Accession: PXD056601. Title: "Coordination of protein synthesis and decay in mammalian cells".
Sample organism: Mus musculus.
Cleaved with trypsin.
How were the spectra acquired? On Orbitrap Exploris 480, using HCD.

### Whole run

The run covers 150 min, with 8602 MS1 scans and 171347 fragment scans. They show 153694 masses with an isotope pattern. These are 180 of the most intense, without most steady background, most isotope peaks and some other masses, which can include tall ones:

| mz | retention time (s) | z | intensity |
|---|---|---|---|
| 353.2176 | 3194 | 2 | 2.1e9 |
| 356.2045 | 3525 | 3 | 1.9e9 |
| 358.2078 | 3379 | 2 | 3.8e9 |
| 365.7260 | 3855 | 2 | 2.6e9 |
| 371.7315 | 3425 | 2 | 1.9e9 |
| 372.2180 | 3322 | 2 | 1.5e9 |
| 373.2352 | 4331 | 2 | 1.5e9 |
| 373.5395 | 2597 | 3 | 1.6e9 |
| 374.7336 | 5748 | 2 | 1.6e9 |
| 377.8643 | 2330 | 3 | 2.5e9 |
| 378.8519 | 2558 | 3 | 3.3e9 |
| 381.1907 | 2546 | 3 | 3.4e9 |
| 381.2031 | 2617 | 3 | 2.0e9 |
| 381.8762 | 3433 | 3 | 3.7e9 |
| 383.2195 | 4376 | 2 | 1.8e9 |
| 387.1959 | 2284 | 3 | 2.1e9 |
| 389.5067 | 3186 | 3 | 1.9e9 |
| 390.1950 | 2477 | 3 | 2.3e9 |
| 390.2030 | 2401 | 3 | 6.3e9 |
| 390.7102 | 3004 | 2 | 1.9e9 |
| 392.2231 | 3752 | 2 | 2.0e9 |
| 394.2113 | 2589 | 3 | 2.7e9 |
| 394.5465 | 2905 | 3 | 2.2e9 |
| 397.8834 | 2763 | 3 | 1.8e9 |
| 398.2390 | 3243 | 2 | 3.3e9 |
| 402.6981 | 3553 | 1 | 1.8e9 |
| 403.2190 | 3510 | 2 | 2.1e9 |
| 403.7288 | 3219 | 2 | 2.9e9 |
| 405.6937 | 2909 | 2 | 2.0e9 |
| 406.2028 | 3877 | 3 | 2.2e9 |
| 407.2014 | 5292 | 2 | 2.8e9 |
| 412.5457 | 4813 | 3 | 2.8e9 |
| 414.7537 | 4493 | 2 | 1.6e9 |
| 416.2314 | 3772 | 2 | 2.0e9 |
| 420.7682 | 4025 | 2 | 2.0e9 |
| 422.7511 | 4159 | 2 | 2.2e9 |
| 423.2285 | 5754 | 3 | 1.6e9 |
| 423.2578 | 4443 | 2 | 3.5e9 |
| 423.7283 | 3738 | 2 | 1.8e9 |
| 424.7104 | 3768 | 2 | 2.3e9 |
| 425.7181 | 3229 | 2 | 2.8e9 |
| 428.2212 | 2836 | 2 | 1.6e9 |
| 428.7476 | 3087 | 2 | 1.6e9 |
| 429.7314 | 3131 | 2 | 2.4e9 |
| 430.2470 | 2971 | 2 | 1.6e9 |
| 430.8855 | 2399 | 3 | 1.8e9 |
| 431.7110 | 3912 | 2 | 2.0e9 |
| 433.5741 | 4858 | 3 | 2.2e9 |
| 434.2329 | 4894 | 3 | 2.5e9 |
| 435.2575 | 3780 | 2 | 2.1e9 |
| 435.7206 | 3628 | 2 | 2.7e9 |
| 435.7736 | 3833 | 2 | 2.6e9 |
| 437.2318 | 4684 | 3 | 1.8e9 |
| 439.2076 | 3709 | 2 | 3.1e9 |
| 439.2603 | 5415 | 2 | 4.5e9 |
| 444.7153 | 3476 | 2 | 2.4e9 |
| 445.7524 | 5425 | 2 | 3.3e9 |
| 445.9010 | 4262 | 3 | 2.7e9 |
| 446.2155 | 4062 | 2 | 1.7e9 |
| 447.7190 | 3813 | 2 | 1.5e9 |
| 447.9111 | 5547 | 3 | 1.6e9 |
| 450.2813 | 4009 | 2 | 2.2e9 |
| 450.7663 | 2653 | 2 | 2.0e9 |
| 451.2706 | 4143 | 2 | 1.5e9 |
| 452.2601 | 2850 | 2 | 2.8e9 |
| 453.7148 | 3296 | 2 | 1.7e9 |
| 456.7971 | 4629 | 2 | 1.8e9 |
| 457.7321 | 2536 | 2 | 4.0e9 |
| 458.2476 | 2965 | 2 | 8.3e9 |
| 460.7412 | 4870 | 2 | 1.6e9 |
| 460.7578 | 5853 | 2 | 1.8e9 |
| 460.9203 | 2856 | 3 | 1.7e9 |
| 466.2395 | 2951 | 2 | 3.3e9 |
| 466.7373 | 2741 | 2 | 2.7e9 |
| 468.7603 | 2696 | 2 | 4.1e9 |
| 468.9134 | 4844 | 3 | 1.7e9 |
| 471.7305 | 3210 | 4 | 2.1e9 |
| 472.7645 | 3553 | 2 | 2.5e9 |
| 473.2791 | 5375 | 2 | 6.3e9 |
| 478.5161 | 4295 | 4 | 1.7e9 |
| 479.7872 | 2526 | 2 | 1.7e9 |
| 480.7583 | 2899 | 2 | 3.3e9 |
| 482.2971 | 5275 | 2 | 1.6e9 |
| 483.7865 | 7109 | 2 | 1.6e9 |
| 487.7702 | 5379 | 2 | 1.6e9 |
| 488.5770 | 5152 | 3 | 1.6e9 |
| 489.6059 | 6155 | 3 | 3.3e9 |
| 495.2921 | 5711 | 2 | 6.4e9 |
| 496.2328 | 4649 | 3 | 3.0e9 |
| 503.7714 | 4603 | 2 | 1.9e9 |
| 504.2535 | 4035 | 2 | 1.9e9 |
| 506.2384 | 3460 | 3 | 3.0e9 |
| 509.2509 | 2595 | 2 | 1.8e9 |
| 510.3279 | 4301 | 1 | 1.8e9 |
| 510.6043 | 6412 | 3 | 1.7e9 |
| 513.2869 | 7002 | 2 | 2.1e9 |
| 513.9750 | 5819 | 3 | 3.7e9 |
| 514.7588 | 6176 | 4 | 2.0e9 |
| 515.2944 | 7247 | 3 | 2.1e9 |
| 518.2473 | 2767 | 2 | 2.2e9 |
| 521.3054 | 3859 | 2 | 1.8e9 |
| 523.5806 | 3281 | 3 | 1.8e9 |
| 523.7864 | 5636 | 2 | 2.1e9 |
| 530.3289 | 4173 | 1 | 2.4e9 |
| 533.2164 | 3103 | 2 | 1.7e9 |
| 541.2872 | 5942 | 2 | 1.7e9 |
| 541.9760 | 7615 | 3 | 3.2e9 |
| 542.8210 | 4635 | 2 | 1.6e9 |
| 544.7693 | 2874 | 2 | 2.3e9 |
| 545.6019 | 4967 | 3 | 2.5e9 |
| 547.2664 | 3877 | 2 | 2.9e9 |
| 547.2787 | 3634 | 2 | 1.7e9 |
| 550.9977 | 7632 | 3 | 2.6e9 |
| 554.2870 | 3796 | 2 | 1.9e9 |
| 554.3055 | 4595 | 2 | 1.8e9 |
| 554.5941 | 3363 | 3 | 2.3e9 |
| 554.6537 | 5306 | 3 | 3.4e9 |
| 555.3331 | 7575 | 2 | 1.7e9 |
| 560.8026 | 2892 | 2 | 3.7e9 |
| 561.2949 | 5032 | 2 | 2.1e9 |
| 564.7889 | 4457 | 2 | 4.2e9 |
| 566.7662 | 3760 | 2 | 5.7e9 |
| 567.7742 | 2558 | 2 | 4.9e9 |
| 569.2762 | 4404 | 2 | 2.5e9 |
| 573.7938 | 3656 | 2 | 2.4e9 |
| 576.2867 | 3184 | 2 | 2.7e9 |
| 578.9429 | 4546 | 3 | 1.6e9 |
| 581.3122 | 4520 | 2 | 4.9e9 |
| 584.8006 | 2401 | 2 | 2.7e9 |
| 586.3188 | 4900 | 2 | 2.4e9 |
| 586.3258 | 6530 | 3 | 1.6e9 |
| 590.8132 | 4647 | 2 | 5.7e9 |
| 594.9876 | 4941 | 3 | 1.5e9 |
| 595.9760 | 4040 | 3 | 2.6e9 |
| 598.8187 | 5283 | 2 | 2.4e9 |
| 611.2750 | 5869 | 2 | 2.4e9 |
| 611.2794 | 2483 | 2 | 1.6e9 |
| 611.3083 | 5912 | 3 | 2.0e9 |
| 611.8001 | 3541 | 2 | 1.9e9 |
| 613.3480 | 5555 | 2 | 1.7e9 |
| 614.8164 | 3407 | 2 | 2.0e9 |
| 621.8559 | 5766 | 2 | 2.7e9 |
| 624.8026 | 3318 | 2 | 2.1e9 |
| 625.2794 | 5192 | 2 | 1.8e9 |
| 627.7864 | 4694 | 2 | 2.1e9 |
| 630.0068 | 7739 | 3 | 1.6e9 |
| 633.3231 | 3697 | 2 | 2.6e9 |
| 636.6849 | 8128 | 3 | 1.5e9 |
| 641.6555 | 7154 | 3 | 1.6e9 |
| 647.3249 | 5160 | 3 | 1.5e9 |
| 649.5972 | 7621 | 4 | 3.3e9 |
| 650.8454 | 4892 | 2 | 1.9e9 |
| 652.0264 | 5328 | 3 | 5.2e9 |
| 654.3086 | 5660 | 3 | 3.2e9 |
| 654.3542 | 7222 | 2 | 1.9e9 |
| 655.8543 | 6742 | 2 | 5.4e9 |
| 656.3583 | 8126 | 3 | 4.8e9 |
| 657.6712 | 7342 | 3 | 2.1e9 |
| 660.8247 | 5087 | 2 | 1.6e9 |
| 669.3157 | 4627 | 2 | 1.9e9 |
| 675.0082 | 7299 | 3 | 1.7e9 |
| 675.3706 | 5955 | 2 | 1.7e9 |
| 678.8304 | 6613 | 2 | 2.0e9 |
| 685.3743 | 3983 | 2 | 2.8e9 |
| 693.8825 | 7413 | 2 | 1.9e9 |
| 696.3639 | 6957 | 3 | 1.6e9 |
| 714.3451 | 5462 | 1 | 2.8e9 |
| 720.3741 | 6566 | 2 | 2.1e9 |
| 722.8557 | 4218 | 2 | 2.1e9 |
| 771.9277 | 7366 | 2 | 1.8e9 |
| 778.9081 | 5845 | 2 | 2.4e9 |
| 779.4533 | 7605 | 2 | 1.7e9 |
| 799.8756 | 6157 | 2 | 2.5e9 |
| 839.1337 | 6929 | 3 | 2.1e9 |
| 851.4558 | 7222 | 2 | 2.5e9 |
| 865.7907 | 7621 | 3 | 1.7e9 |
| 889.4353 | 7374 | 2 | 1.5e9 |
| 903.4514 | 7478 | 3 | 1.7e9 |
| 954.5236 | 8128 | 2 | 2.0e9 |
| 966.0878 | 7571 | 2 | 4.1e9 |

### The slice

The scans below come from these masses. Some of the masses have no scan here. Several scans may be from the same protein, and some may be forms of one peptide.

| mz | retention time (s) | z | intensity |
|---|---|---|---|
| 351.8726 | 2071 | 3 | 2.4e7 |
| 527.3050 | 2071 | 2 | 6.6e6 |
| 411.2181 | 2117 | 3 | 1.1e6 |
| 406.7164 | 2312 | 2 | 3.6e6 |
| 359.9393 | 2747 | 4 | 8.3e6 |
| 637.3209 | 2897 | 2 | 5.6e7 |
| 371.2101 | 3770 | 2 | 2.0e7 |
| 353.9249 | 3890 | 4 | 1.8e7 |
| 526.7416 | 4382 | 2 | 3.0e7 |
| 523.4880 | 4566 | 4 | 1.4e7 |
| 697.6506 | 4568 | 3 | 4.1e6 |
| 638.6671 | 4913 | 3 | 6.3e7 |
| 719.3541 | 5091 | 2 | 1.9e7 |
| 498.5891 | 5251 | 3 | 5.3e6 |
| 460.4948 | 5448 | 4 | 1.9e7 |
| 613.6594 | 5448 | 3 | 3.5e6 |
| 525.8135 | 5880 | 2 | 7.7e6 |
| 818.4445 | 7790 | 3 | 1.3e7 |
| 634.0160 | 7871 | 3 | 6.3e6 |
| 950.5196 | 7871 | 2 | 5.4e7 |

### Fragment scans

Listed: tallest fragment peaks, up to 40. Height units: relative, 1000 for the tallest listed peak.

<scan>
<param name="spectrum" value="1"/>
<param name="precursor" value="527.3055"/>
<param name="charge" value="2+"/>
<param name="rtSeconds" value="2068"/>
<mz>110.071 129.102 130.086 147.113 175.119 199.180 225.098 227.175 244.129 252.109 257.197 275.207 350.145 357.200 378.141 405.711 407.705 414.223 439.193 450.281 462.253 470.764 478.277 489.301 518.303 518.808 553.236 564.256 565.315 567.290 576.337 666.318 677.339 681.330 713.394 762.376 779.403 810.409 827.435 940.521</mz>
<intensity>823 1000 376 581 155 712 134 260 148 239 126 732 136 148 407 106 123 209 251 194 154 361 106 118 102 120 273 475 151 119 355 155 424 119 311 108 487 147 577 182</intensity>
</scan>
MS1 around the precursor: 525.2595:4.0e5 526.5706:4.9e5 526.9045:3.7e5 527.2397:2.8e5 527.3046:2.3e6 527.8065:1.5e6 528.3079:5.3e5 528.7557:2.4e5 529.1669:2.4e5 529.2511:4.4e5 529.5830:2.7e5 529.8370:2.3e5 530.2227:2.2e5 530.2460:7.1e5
Assignment: ILNHSVDKK [very strong, 99%]
Protein: Chromodomain-helicase-DNA-binding protein 4 (Chd4, Q6PDQ2)
Peak annotations: 110.071 imm(H), 129.102 y1-H2O, 130.086 y1-NH3, 147.113 y1, 199.180 a2, 225.098 internal-HS, 227.175 b2, 244.129 internal-DK, 252.109 internal-NH, 257.197 y2-H2O, 275.207 y2, 357.200 y6 2+, 405.711 y7-NH3 2+, 414.223 y7 2+, 439.193 internal-HSVD, 450.281 a4, 462.253 y8-NH3 2+, 470.764 y8 2+, 478.277 b4, 489.301 y4, 518.303 precursor-H2O 2+, 518.808 precursor-H2O 2+ isotope, 565.315 b5, 576.337 y5, 713.394 y6, 762.376 b7-NH3, 779.403 b7, 810.409 y7-NH3, 827.435 y7, 940.521 y8

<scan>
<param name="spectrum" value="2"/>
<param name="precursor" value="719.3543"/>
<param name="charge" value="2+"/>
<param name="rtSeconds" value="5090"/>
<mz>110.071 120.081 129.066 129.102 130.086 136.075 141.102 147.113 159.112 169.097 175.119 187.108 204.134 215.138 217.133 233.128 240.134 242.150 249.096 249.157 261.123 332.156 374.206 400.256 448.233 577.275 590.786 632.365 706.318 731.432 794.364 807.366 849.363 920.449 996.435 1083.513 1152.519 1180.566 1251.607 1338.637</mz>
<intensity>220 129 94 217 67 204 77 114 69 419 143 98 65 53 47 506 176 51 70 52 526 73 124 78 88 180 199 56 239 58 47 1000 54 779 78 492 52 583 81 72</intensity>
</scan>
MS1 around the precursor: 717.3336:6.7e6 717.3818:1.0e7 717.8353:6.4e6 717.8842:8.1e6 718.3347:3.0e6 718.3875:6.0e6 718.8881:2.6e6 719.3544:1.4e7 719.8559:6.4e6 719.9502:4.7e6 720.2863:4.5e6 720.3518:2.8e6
Assignment: VSAPYITEEC[+57.0215]LR [very strong, 99%]
Protein: Ubiquitin-protein ligase E3C (Ube3c, Q80U95)
Peak annotations: 136.075 imm(Y), 159.112 a2, 169.097 b2-H2O, 175.119 y1, 187.108 b2, 215.138 internal-IT, 233.128 internal-PY-CO, 240.134 b3-H2O, 261.123 internal-PY, 374.206 internal-PYI, 448.233 y3, 577.275 y4, 590.786 y9 2+, 706.318 y5, 807.366 y6, 920.449 y7, 1083.513 y8, 1180.566 y9, 1251.607 y10, 1338.637 y11

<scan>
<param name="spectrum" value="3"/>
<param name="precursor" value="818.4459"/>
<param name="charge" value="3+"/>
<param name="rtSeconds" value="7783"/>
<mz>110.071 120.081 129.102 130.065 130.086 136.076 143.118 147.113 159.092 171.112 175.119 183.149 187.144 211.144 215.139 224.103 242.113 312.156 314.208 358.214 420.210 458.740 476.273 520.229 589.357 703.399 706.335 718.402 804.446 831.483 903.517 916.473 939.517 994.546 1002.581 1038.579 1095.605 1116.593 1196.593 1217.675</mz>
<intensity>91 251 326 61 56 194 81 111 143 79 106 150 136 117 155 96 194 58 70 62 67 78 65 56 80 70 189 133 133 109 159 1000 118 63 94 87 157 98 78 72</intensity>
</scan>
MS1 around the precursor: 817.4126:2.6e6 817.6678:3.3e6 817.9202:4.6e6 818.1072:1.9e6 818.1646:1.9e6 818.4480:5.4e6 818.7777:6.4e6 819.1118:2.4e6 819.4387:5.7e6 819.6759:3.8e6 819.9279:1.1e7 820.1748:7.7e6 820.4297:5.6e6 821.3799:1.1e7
Assignment: IGPLQSTLEVGLESLPLSVSEER [strong, 90%]
Protein: Ubiquitin-protein ligase E3C (Ube3c, Q80U95)
Peak annotations: 143.118 a2, 171.112 b2, 175.119 y1, 458.740 y8 2+, 520.229 y4, 706.335 y6, 916.473 y8, 939.517 b9, 1038.579 b10, 1095.605 b11, 1116.593 y10
Probable co-eluting peptide: GTTITLVLKEEASDYLELDTIK/3 at m/z 818.11, with 147.113 y1, 476.273 y4, 589.357 y5, 718.402 y6, 831.483 y7, 994.546 y8

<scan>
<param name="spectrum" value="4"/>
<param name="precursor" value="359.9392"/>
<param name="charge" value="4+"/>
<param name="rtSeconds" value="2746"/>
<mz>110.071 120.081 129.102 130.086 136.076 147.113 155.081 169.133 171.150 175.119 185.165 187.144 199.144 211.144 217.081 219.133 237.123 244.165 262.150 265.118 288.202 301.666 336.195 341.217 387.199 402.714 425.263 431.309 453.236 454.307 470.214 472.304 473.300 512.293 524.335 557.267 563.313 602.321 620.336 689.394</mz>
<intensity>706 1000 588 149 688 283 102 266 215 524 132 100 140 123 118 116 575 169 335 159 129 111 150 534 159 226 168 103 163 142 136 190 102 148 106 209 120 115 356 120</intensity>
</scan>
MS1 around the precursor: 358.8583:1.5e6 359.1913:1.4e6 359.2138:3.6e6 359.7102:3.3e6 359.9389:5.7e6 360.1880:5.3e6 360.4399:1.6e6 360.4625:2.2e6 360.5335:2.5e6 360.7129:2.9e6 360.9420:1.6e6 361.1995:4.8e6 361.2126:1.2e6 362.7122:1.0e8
Assignment: VVEGFTDEEKRK [very strong, 99%]
Protein: Ubiquitin-protein ligase E3C (Ube3c, Q80U95)
Peak annotations: 120.081 imm(F), 129.102 y1-H2O, 130.086 y1-NH3, 147.113 y1, 171.150 a2, 199.144 b2, 336.195 y5-H2O 2+, 402.714 y6 2+, 431.309 y3, 453.236 y7 2+, 689.394 y5

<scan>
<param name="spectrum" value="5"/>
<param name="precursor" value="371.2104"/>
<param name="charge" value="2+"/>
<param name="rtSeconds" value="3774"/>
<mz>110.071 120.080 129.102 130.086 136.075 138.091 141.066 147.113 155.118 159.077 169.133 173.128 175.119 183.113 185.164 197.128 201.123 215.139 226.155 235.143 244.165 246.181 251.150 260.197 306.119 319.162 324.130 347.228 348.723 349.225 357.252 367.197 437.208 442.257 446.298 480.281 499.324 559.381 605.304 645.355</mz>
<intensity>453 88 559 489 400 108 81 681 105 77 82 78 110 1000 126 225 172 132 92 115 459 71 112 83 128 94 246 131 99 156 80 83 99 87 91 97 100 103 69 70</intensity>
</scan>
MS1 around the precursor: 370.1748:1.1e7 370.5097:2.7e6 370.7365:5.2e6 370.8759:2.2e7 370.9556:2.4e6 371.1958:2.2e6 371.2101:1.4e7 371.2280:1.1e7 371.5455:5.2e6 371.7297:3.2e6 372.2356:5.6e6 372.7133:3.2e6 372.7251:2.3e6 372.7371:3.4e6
Assignment: [+42.0106]-APVGVEK [weak, 55%]
Protein: Cytoplasmic dynein 1 light intermediate chain 2 (Dync1li2, Q6PDL0), if the peptide is right
Peak annotations: 129.102 y1-H2O, 130.086 y1-NH3, 147.113 y1, 183.113 a2, 367.197 b4

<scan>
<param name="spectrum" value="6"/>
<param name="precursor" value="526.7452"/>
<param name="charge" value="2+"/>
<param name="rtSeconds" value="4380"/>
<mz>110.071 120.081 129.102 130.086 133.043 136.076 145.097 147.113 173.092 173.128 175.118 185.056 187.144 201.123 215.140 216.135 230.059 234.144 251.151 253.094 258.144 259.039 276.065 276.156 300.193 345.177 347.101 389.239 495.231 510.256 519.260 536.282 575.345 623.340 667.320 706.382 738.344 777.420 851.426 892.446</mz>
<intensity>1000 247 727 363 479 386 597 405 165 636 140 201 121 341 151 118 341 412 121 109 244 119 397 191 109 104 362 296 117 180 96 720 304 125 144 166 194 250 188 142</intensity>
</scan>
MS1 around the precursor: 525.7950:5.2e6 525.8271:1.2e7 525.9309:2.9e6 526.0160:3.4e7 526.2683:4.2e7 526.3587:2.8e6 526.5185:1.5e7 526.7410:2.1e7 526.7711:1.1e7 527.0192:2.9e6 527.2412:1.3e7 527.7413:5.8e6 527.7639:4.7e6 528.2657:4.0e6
Assignment: C[+57.0215]DAMSVLEK [strong, 90%]
Protein: Cytoplasmic dynein 1 light intermediate chain 2 (Dync1li2, Q6PDL0)
Peak annotations: 129.102 y1-H2O, 130.086 y1-NH3, 133.043 a1, 147.113 y1, 258.144 y2-H2O, 276.065 b2, 276.156 y2, 300.193 internal-SVL, 345.177 y6-NH3 2+, 347.101 b3, 389.239 y3, 575.345 y5, 706.382 y6, 777.420 y7, 892.446 y8

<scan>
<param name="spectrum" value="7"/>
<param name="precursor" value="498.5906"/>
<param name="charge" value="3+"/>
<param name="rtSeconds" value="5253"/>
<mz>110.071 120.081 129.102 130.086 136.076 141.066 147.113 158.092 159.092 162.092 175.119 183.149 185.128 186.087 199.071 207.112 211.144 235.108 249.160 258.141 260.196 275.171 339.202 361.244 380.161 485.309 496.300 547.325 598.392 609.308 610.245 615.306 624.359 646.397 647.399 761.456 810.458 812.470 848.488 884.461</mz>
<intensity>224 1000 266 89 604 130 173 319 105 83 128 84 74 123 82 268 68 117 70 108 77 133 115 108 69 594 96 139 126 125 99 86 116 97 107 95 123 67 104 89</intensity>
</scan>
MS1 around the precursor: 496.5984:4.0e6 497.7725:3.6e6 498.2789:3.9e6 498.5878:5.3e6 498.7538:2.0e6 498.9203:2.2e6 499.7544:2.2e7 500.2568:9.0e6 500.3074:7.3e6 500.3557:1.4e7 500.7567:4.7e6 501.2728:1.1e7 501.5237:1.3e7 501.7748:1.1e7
Assignment: DEHLDFIQAHLR [strong, 90%]
Protein: Cytoplasmic dynein 1 light intermediate chain 2 (Dync1li2, Q6PDL0)
Peak annotations: 110.071 imm(H), 120.081 imm(F), 158.092 y1-NH3, 175.119 y1, 496.300 y4, 610.245 b5, 624.359 y5

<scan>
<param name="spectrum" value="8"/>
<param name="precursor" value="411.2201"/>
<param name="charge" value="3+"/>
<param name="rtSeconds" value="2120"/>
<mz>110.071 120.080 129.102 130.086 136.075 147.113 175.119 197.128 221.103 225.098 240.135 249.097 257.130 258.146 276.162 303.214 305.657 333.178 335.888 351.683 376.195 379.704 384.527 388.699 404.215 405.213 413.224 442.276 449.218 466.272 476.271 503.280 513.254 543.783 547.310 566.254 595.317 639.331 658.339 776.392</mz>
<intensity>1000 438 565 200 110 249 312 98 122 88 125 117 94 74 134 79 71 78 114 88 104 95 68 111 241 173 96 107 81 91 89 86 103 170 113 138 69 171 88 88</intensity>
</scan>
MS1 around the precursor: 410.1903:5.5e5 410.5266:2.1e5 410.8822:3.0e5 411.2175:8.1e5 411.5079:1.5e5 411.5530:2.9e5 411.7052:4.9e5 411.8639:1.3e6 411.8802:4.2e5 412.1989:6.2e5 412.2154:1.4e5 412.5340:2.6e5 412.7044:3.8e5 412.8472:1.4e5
Assignment: EHKLEEYKR [moderate, 80%]
Protein: Regulation of nuclear pre-mRNA domain-containing protein 1A (Rprd1a, Q8VDS4), if the peptide is right
Peak annotations: 110.071 imm(H), 136.075 imm(Y), 175.119 y1, 249.097 b2-H2O, 303.214 y2, 405.213 precursor-H2O 3+, 466.272 y3, 595.317 y4

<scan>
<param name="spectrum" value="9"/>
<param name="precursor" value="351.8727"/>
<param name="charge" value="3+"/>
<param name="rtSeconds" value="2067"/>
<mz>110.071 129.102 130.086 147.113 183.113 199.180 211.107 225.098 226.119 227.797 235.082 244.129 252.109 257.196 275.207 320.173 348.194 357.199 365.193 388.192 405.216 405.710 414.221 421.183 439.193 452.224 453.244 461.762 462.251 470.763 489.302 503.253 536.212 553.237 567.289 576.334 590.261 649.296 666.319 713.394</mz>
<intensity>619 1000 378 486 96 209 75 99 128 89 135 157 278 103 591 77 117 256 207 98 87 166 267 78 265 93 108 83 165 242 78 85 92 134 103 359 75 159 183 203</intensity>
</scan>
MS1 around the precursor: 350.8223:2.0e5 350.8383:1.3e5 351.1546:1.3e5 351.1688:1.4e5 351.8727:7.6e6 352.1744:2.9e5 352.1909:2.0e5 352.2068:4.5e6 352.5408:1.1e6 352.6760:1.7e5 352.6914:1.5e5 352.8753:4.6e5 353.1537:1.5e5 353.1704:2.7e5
Same neutral mass as scan 1, in a different charge state and at about the same time. Shared peaks include scan 1's y1, y2, y4, y5, y6, y6 2+, y7 2+ and y8 2+.
Assignment: ILNHSVDKK [very strong, 99%]
Protein: Chromodomain-helicase-DNA-binding protein 4 (Chd4, Q6PDQ2)
Peak annotations: 110.071 imm(H), 129.102 y1-H2O, 130.086 y1-NH3, 147.113 y1, 199.180 a2, 225.098 internal-HS, 244.129 internal-DK, 252.109 internal-NH, 257.196 y2-H2O, 275.207 y2, 348.194 y6-H2O 2+, 357.199 y6 2+, 365.193 internal-LNH, 405.216 y7-H2O 2+, 405.710 y7-NH3 2+, 414.221 y7 2+, 439.193 internal-HSVD, 452.224 internal-LNHS, 461.762 y8-H2O 2+, 462.251 y8-NH3 2+, 470.763 y8 2+, 489.302 y4, 576.334 y5, 713.394 y6

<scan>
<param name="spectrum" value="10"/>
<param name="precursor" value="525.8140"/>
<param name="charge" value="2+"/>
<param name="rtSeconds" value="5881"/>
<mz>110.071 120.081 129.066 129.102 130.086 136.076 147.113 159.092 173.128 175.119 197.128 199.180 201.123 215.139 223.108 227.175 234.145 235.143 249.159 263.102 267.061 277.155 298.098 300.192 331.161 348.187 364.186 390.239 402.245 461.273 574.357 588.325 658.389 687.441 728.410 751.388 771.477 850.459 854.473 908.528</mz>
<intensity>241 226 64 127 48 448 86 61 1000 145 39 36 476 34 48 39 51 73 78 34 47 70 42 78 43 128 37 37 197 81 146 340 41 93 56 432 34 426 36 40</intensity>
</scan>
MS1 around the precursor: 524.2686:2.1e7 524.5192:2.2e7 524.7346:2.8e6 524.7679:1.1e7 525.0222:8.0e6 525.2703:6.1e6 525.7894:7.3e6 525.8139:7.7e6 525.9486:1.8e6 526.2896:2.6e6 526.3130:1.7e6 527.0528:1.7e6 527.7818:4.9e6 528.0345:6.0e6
Assignment: SLYLLINSK [very strong, 99%]
Protein: Ubiquitin-protein ligase E3C (Ube3c, Q80U95)
Peak annotations: 129.102 y1-H2O, 130.086 y1-NH3, 136.076 imm(Y), 147.113 y1, 173.128 a2, 199.180 internal-LL-CO, 201.123 b2, 227.175 internal-LL, 234.145 y2, 249.159 internal-LY-CO, 277.155 internal-LY, 331.161 y3-NH3, 348.187 y3, 364.186 b3, 390.239 internal-LYL, 461.273 y4, 574.357 y5, 687.441 y6
Probable co-eluting peptide: SIVYWGIGR/2 at m/z 525.79, with 175.119 y1, 300.192 b3, 402.245 y4, 588.325 y5, 751.388 y6, 850.459 y7

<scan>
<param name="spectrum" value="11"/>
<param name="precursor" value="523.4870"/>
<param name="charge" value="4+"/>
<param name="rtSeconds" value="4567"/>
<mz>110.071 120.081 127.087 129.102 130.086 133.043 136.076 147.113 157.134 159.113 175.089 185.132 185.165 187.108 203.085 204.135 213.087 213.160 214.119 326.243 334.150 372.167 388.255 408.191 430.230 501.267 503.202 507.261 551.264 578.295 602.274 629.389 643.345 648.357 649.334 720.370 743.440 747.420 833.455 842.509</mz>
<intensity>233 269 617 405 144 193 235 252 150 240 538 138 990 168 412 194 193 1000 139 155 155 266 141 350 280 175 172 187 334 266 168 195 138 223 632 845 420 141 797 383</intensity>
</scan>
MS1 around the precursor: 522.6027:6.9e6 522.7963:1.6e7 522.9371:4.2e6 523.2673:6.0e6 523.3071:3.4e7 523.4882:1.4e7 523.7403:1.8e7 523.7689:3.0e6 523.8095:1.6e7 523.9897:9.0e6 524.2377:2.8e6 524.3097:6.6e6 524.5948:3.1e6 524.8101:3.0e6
Assignment: AYHMVC[+57.0215]LDPDMEKAPEGK [strong, 90%]
Protein: Chromodomain-helicase-DNA-binding protein 4 (Chd4, Q6PDQ2)
Peak annotations: 110.071 imm(H), 129.102 y1-H2O, 130.086 y1-NH3, 133.043 imm(C(cam)), 136.076 imm(Y), 147.113 y1, 187.108 y2-NH3, 204.135 y2, 372.167 b3, 430.230 y4, 501.267 y5, 503.202 b4, 551.264 y10 2+, 602.274 b5

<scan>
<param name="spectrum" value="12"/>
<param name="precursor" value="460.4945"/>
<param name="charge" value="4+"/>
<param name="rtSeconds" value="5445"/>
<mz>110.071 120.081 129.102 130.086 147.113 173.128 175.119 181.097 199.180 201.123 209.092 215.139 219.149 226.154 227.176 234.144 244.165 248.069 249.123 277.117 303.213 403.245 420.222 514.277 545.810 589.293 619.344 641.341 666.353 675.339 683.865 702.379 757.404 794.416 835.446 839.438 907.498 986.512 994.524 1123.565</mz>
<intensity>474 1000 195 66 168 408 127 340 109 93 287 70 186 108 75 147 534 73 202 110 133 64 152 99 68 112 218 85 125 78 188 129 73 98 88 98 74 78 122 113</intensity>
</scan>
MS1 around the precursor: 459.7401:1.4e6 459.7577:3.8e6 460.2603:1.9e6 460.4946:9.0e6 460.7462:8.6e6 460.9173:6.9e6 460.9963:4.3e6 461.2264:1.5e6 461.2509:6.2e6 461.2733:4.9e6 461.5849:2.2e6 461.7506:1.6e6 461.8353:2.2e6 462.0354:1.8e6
Assignment: EPVFEFVRPPPYHPK [very strong, 99%]
Protein: Large ribosomal subunit protein mL38 (Mrpl38, Q8K2M0)
Peak annotations: 110.071 imm(H), 120.081 imm(F), 129.102 y1-H2O, 130.086 y1-NH3, 147.113 y1, 209.092 b2-H2O, 226.154 y2-H2O, 244.165 y2, 249.123 internal-FE-CO, 277.117 internal-FE, 403.245 internal-FVR, 545.810 y9 2+, 619.344 y10 2+, 641.341 y5, 683.865 y11 2+, 757.404 y12 2+, 835.446 y7, 986.512 b8-H2O

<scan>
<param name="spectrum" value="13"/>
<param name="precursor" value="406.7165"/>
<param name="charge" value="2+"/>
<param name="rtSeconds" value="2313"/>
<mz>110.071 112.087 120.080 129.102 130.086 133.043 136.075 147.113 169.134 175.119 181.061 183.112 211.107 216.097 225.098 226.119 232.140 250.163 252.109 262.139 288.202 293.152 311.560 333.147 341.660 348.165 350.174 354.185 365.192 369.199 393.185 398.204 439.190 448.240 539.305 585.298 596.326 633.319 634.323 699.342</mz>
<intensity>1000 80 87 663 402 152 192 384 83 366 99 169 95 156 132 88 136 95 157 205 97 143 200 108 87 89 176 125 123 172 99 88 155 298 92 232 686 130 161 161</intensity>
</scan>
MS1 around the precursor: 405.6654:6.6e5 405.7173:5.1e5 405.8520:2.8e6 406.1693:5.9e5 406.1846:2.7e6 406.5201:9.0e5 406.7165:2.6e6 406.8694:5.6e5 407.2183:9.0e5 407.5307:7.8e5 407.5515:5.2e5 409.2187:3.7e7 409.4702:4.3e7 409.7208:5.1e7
Against scan 1, this peptide measures about 241.18 Da lighter. Shared peaks include scan 1's y1. Moved by the same mass, divided by the ion's charge: scan 1's y8 to 699.342 (y6 here), y8 2+ to 350.174 (y6 2+ here).
Assignment: LNHSVDK [very strong, 98%]
Protein: Chromodomain-helicase-DNA-binding protein 4 (Chd4, Q6PDQ2)
Peak annotations: 110.071 imm(H), 129.102 y1-H2O, 130.086 y1-NH3, 147.113 y1, 211.107 b2-NH3, 225.098 internal-HS, 252.109 internal-NH, 262.139 y2, 293.152 y5 2+, 341.660 y6-NH3 2+, 348.165 b3-NH3, 350.174 y6 2+, 365.192 b3, 398.204 precursor-NH3 2+, 439.190 internal-HSVD, 448.240 y4, 585.298 y5, 699.342 y6

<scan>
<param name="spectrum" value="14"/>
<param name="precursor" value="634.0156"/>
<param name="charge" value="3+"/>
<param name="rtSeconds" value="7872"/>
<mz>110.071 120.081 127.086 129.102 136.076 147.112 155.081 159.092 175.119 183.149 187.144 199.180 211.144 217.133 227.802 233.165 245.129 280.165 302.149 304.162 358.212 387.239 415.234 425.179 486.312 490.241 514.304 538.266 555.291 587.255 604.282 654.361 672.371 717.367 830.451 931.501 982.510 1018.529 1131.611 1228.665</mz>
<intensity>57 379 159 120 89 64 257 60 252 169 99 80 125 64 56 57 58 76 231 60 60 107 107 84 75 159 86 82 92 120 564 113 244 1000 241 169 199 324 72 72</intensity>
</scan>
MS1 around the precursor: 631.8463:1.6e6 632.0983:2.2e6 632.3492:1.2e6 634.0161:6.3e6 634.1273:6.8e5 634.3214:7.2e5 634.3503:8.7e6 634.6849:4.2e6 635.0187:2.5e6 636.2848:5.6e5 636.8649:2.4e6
Assignment: GPFLVSAPLSTIINWER [very strong, 99%]
Protein: Chromodomain-helicase-DNA-binding protein 4 (Chd4, Q6PDQ2)
Peak annotations: 120.081 imm(F), 127.086 a2, 155.081 b2, 159.092 imm(W), 175.119 y1, 183.149 internal-PL-CO, 211.144 internal-PL, 217.133 internal-PF-CO, 245.129 internal-PF, 302.149 b3, 304.162 y2, 358.212 internal-PFL, 387.239 a4, 415.234 b4, 490.241 y3, 514.304 b5, 587.255 y4-NH3, 604.282 y4, 654.361 b7-H2O, 672.371 b7, 717.367 y5, 830.451 y6, 931.501 y7, 1018.529 y8, 1131.611 y9, 1228.665 y10

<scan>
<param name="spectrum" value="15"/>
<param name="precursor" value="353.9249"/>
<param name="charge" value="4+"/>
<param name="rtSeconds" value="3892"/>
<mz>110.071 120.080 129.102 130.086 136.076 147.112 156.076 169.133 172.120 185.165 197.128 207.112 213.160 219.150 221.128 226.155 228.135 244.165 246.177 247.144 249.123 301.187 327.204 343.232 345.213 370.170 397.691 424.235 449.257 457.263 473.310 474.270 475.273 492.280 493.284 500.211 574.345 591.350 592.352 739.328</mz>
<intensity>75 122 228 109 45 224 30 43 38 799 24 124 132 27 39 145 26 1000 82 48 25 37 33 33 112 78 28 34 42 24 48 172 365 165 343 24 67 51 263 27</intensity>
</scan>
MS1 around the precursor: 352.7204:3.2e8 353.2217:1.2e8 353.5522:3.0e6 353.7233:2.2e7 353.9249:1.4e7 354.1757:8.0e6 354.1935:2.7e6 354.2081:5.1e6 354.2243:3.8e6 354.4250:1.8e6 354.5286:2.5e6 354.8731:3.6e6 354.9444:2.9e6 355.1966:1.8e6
Assignment: GMHYLHMEAPVK [strong, 90%]
Protein: Mitogen-activated protein kinase kinase kinase 20 (Map3k20, Q9ESL4)
Peak annotations: 110.071 imm(H), 129.102 y1-H2O, 130.086 y1-NH3, 136.076 imm(Y), 147.112 y1, 172.120 y3 2+, 246.177 y2, 343.232 y3, 370.170 b6 2+, 500.211 b8 2+, 739.328 b6

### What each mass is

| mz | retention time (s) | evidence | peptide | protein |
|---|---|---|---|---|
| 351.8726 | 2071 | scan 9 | ILNHSVDKK | Chd4 |
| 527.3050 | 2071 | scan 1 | ILNHSVDKK | Chd4 |
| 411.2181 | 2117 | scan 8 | EHKLEEYKR (uncertain) | Rprd1a, if the peptide is right |
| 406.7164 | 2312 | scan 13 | LNHSVDK | Chd4 |
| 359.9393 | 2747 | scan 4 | VVEGFTDEEKRK | Ube3c |
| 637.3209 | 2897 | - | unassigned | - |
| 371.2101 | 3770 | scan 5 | [+42.0106]-APVGVEK (uncertain) | Dync1li2, if the peptide is right |
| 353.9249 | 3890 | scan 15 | GMHYLHMEAPVK | Map3k20 |
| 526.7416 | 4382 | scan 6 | C[+57.0215]DAMSVLEK | Dync1li2 |
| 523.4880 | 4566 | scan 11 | AYHMVC[+57.0215]LDPDMEKAPEGK | Chd4 |
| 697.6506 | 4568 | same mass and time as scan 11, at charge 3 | AYHMVC[+57.0215]LDPDMEKAPEGK | Chd4 |
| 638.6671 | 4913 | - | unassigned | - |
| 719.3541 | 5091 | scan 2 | VSAPYITEEC[+57.0215]LR | Ube3c |
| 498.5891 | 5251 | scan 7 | DEHLDFIQAHLR | Dync1li2 |
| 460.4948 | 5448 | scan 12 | EPVFEFVRPPPYHPK | Mrpl38 |
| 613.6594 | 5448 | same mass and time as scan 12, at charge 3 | EPVFEFVRPPPYHPK | Mrpl38 |
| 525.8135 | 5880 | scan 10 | SLYLLINSK | Ube3c |
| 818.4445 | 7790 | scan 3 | IGPLQSTLEVGLESLPLSVSEER | Ube3c |
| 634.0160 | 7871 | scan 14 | GPFLVSAPLSTIINWER | Chd4 |
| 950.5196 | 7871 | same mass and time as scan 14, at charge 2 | GPFLVSAPLSTIINWER | Chd4 |

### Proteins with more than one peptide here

- Scans 1, 9, 11, 13 and 14: 4 peptides of Chromodomain-helicase-DNA-binding protein 4 (Chd4, Q6PDQ2). These scans cover residues 384-401, 620-628 and 769-785 of its 1915 residues.
- Scans 2, 3, 4 and 10: 4 peptides of Ubiquitin-protein ligase E3C (Ube3c, Q80U95). These scans cover residues 210-218, 386-397, 659-681 and 999-1010 of its 1083 residues.
- Scans 6 and 7: 2 peptides of Cytoplasmic dynein 1 light intermediate chain 2 (Dync1li2, Q6PDL0). These scans cover residues 234-242 and 248-259 of its 492 residues. Scan 5 may belong here too.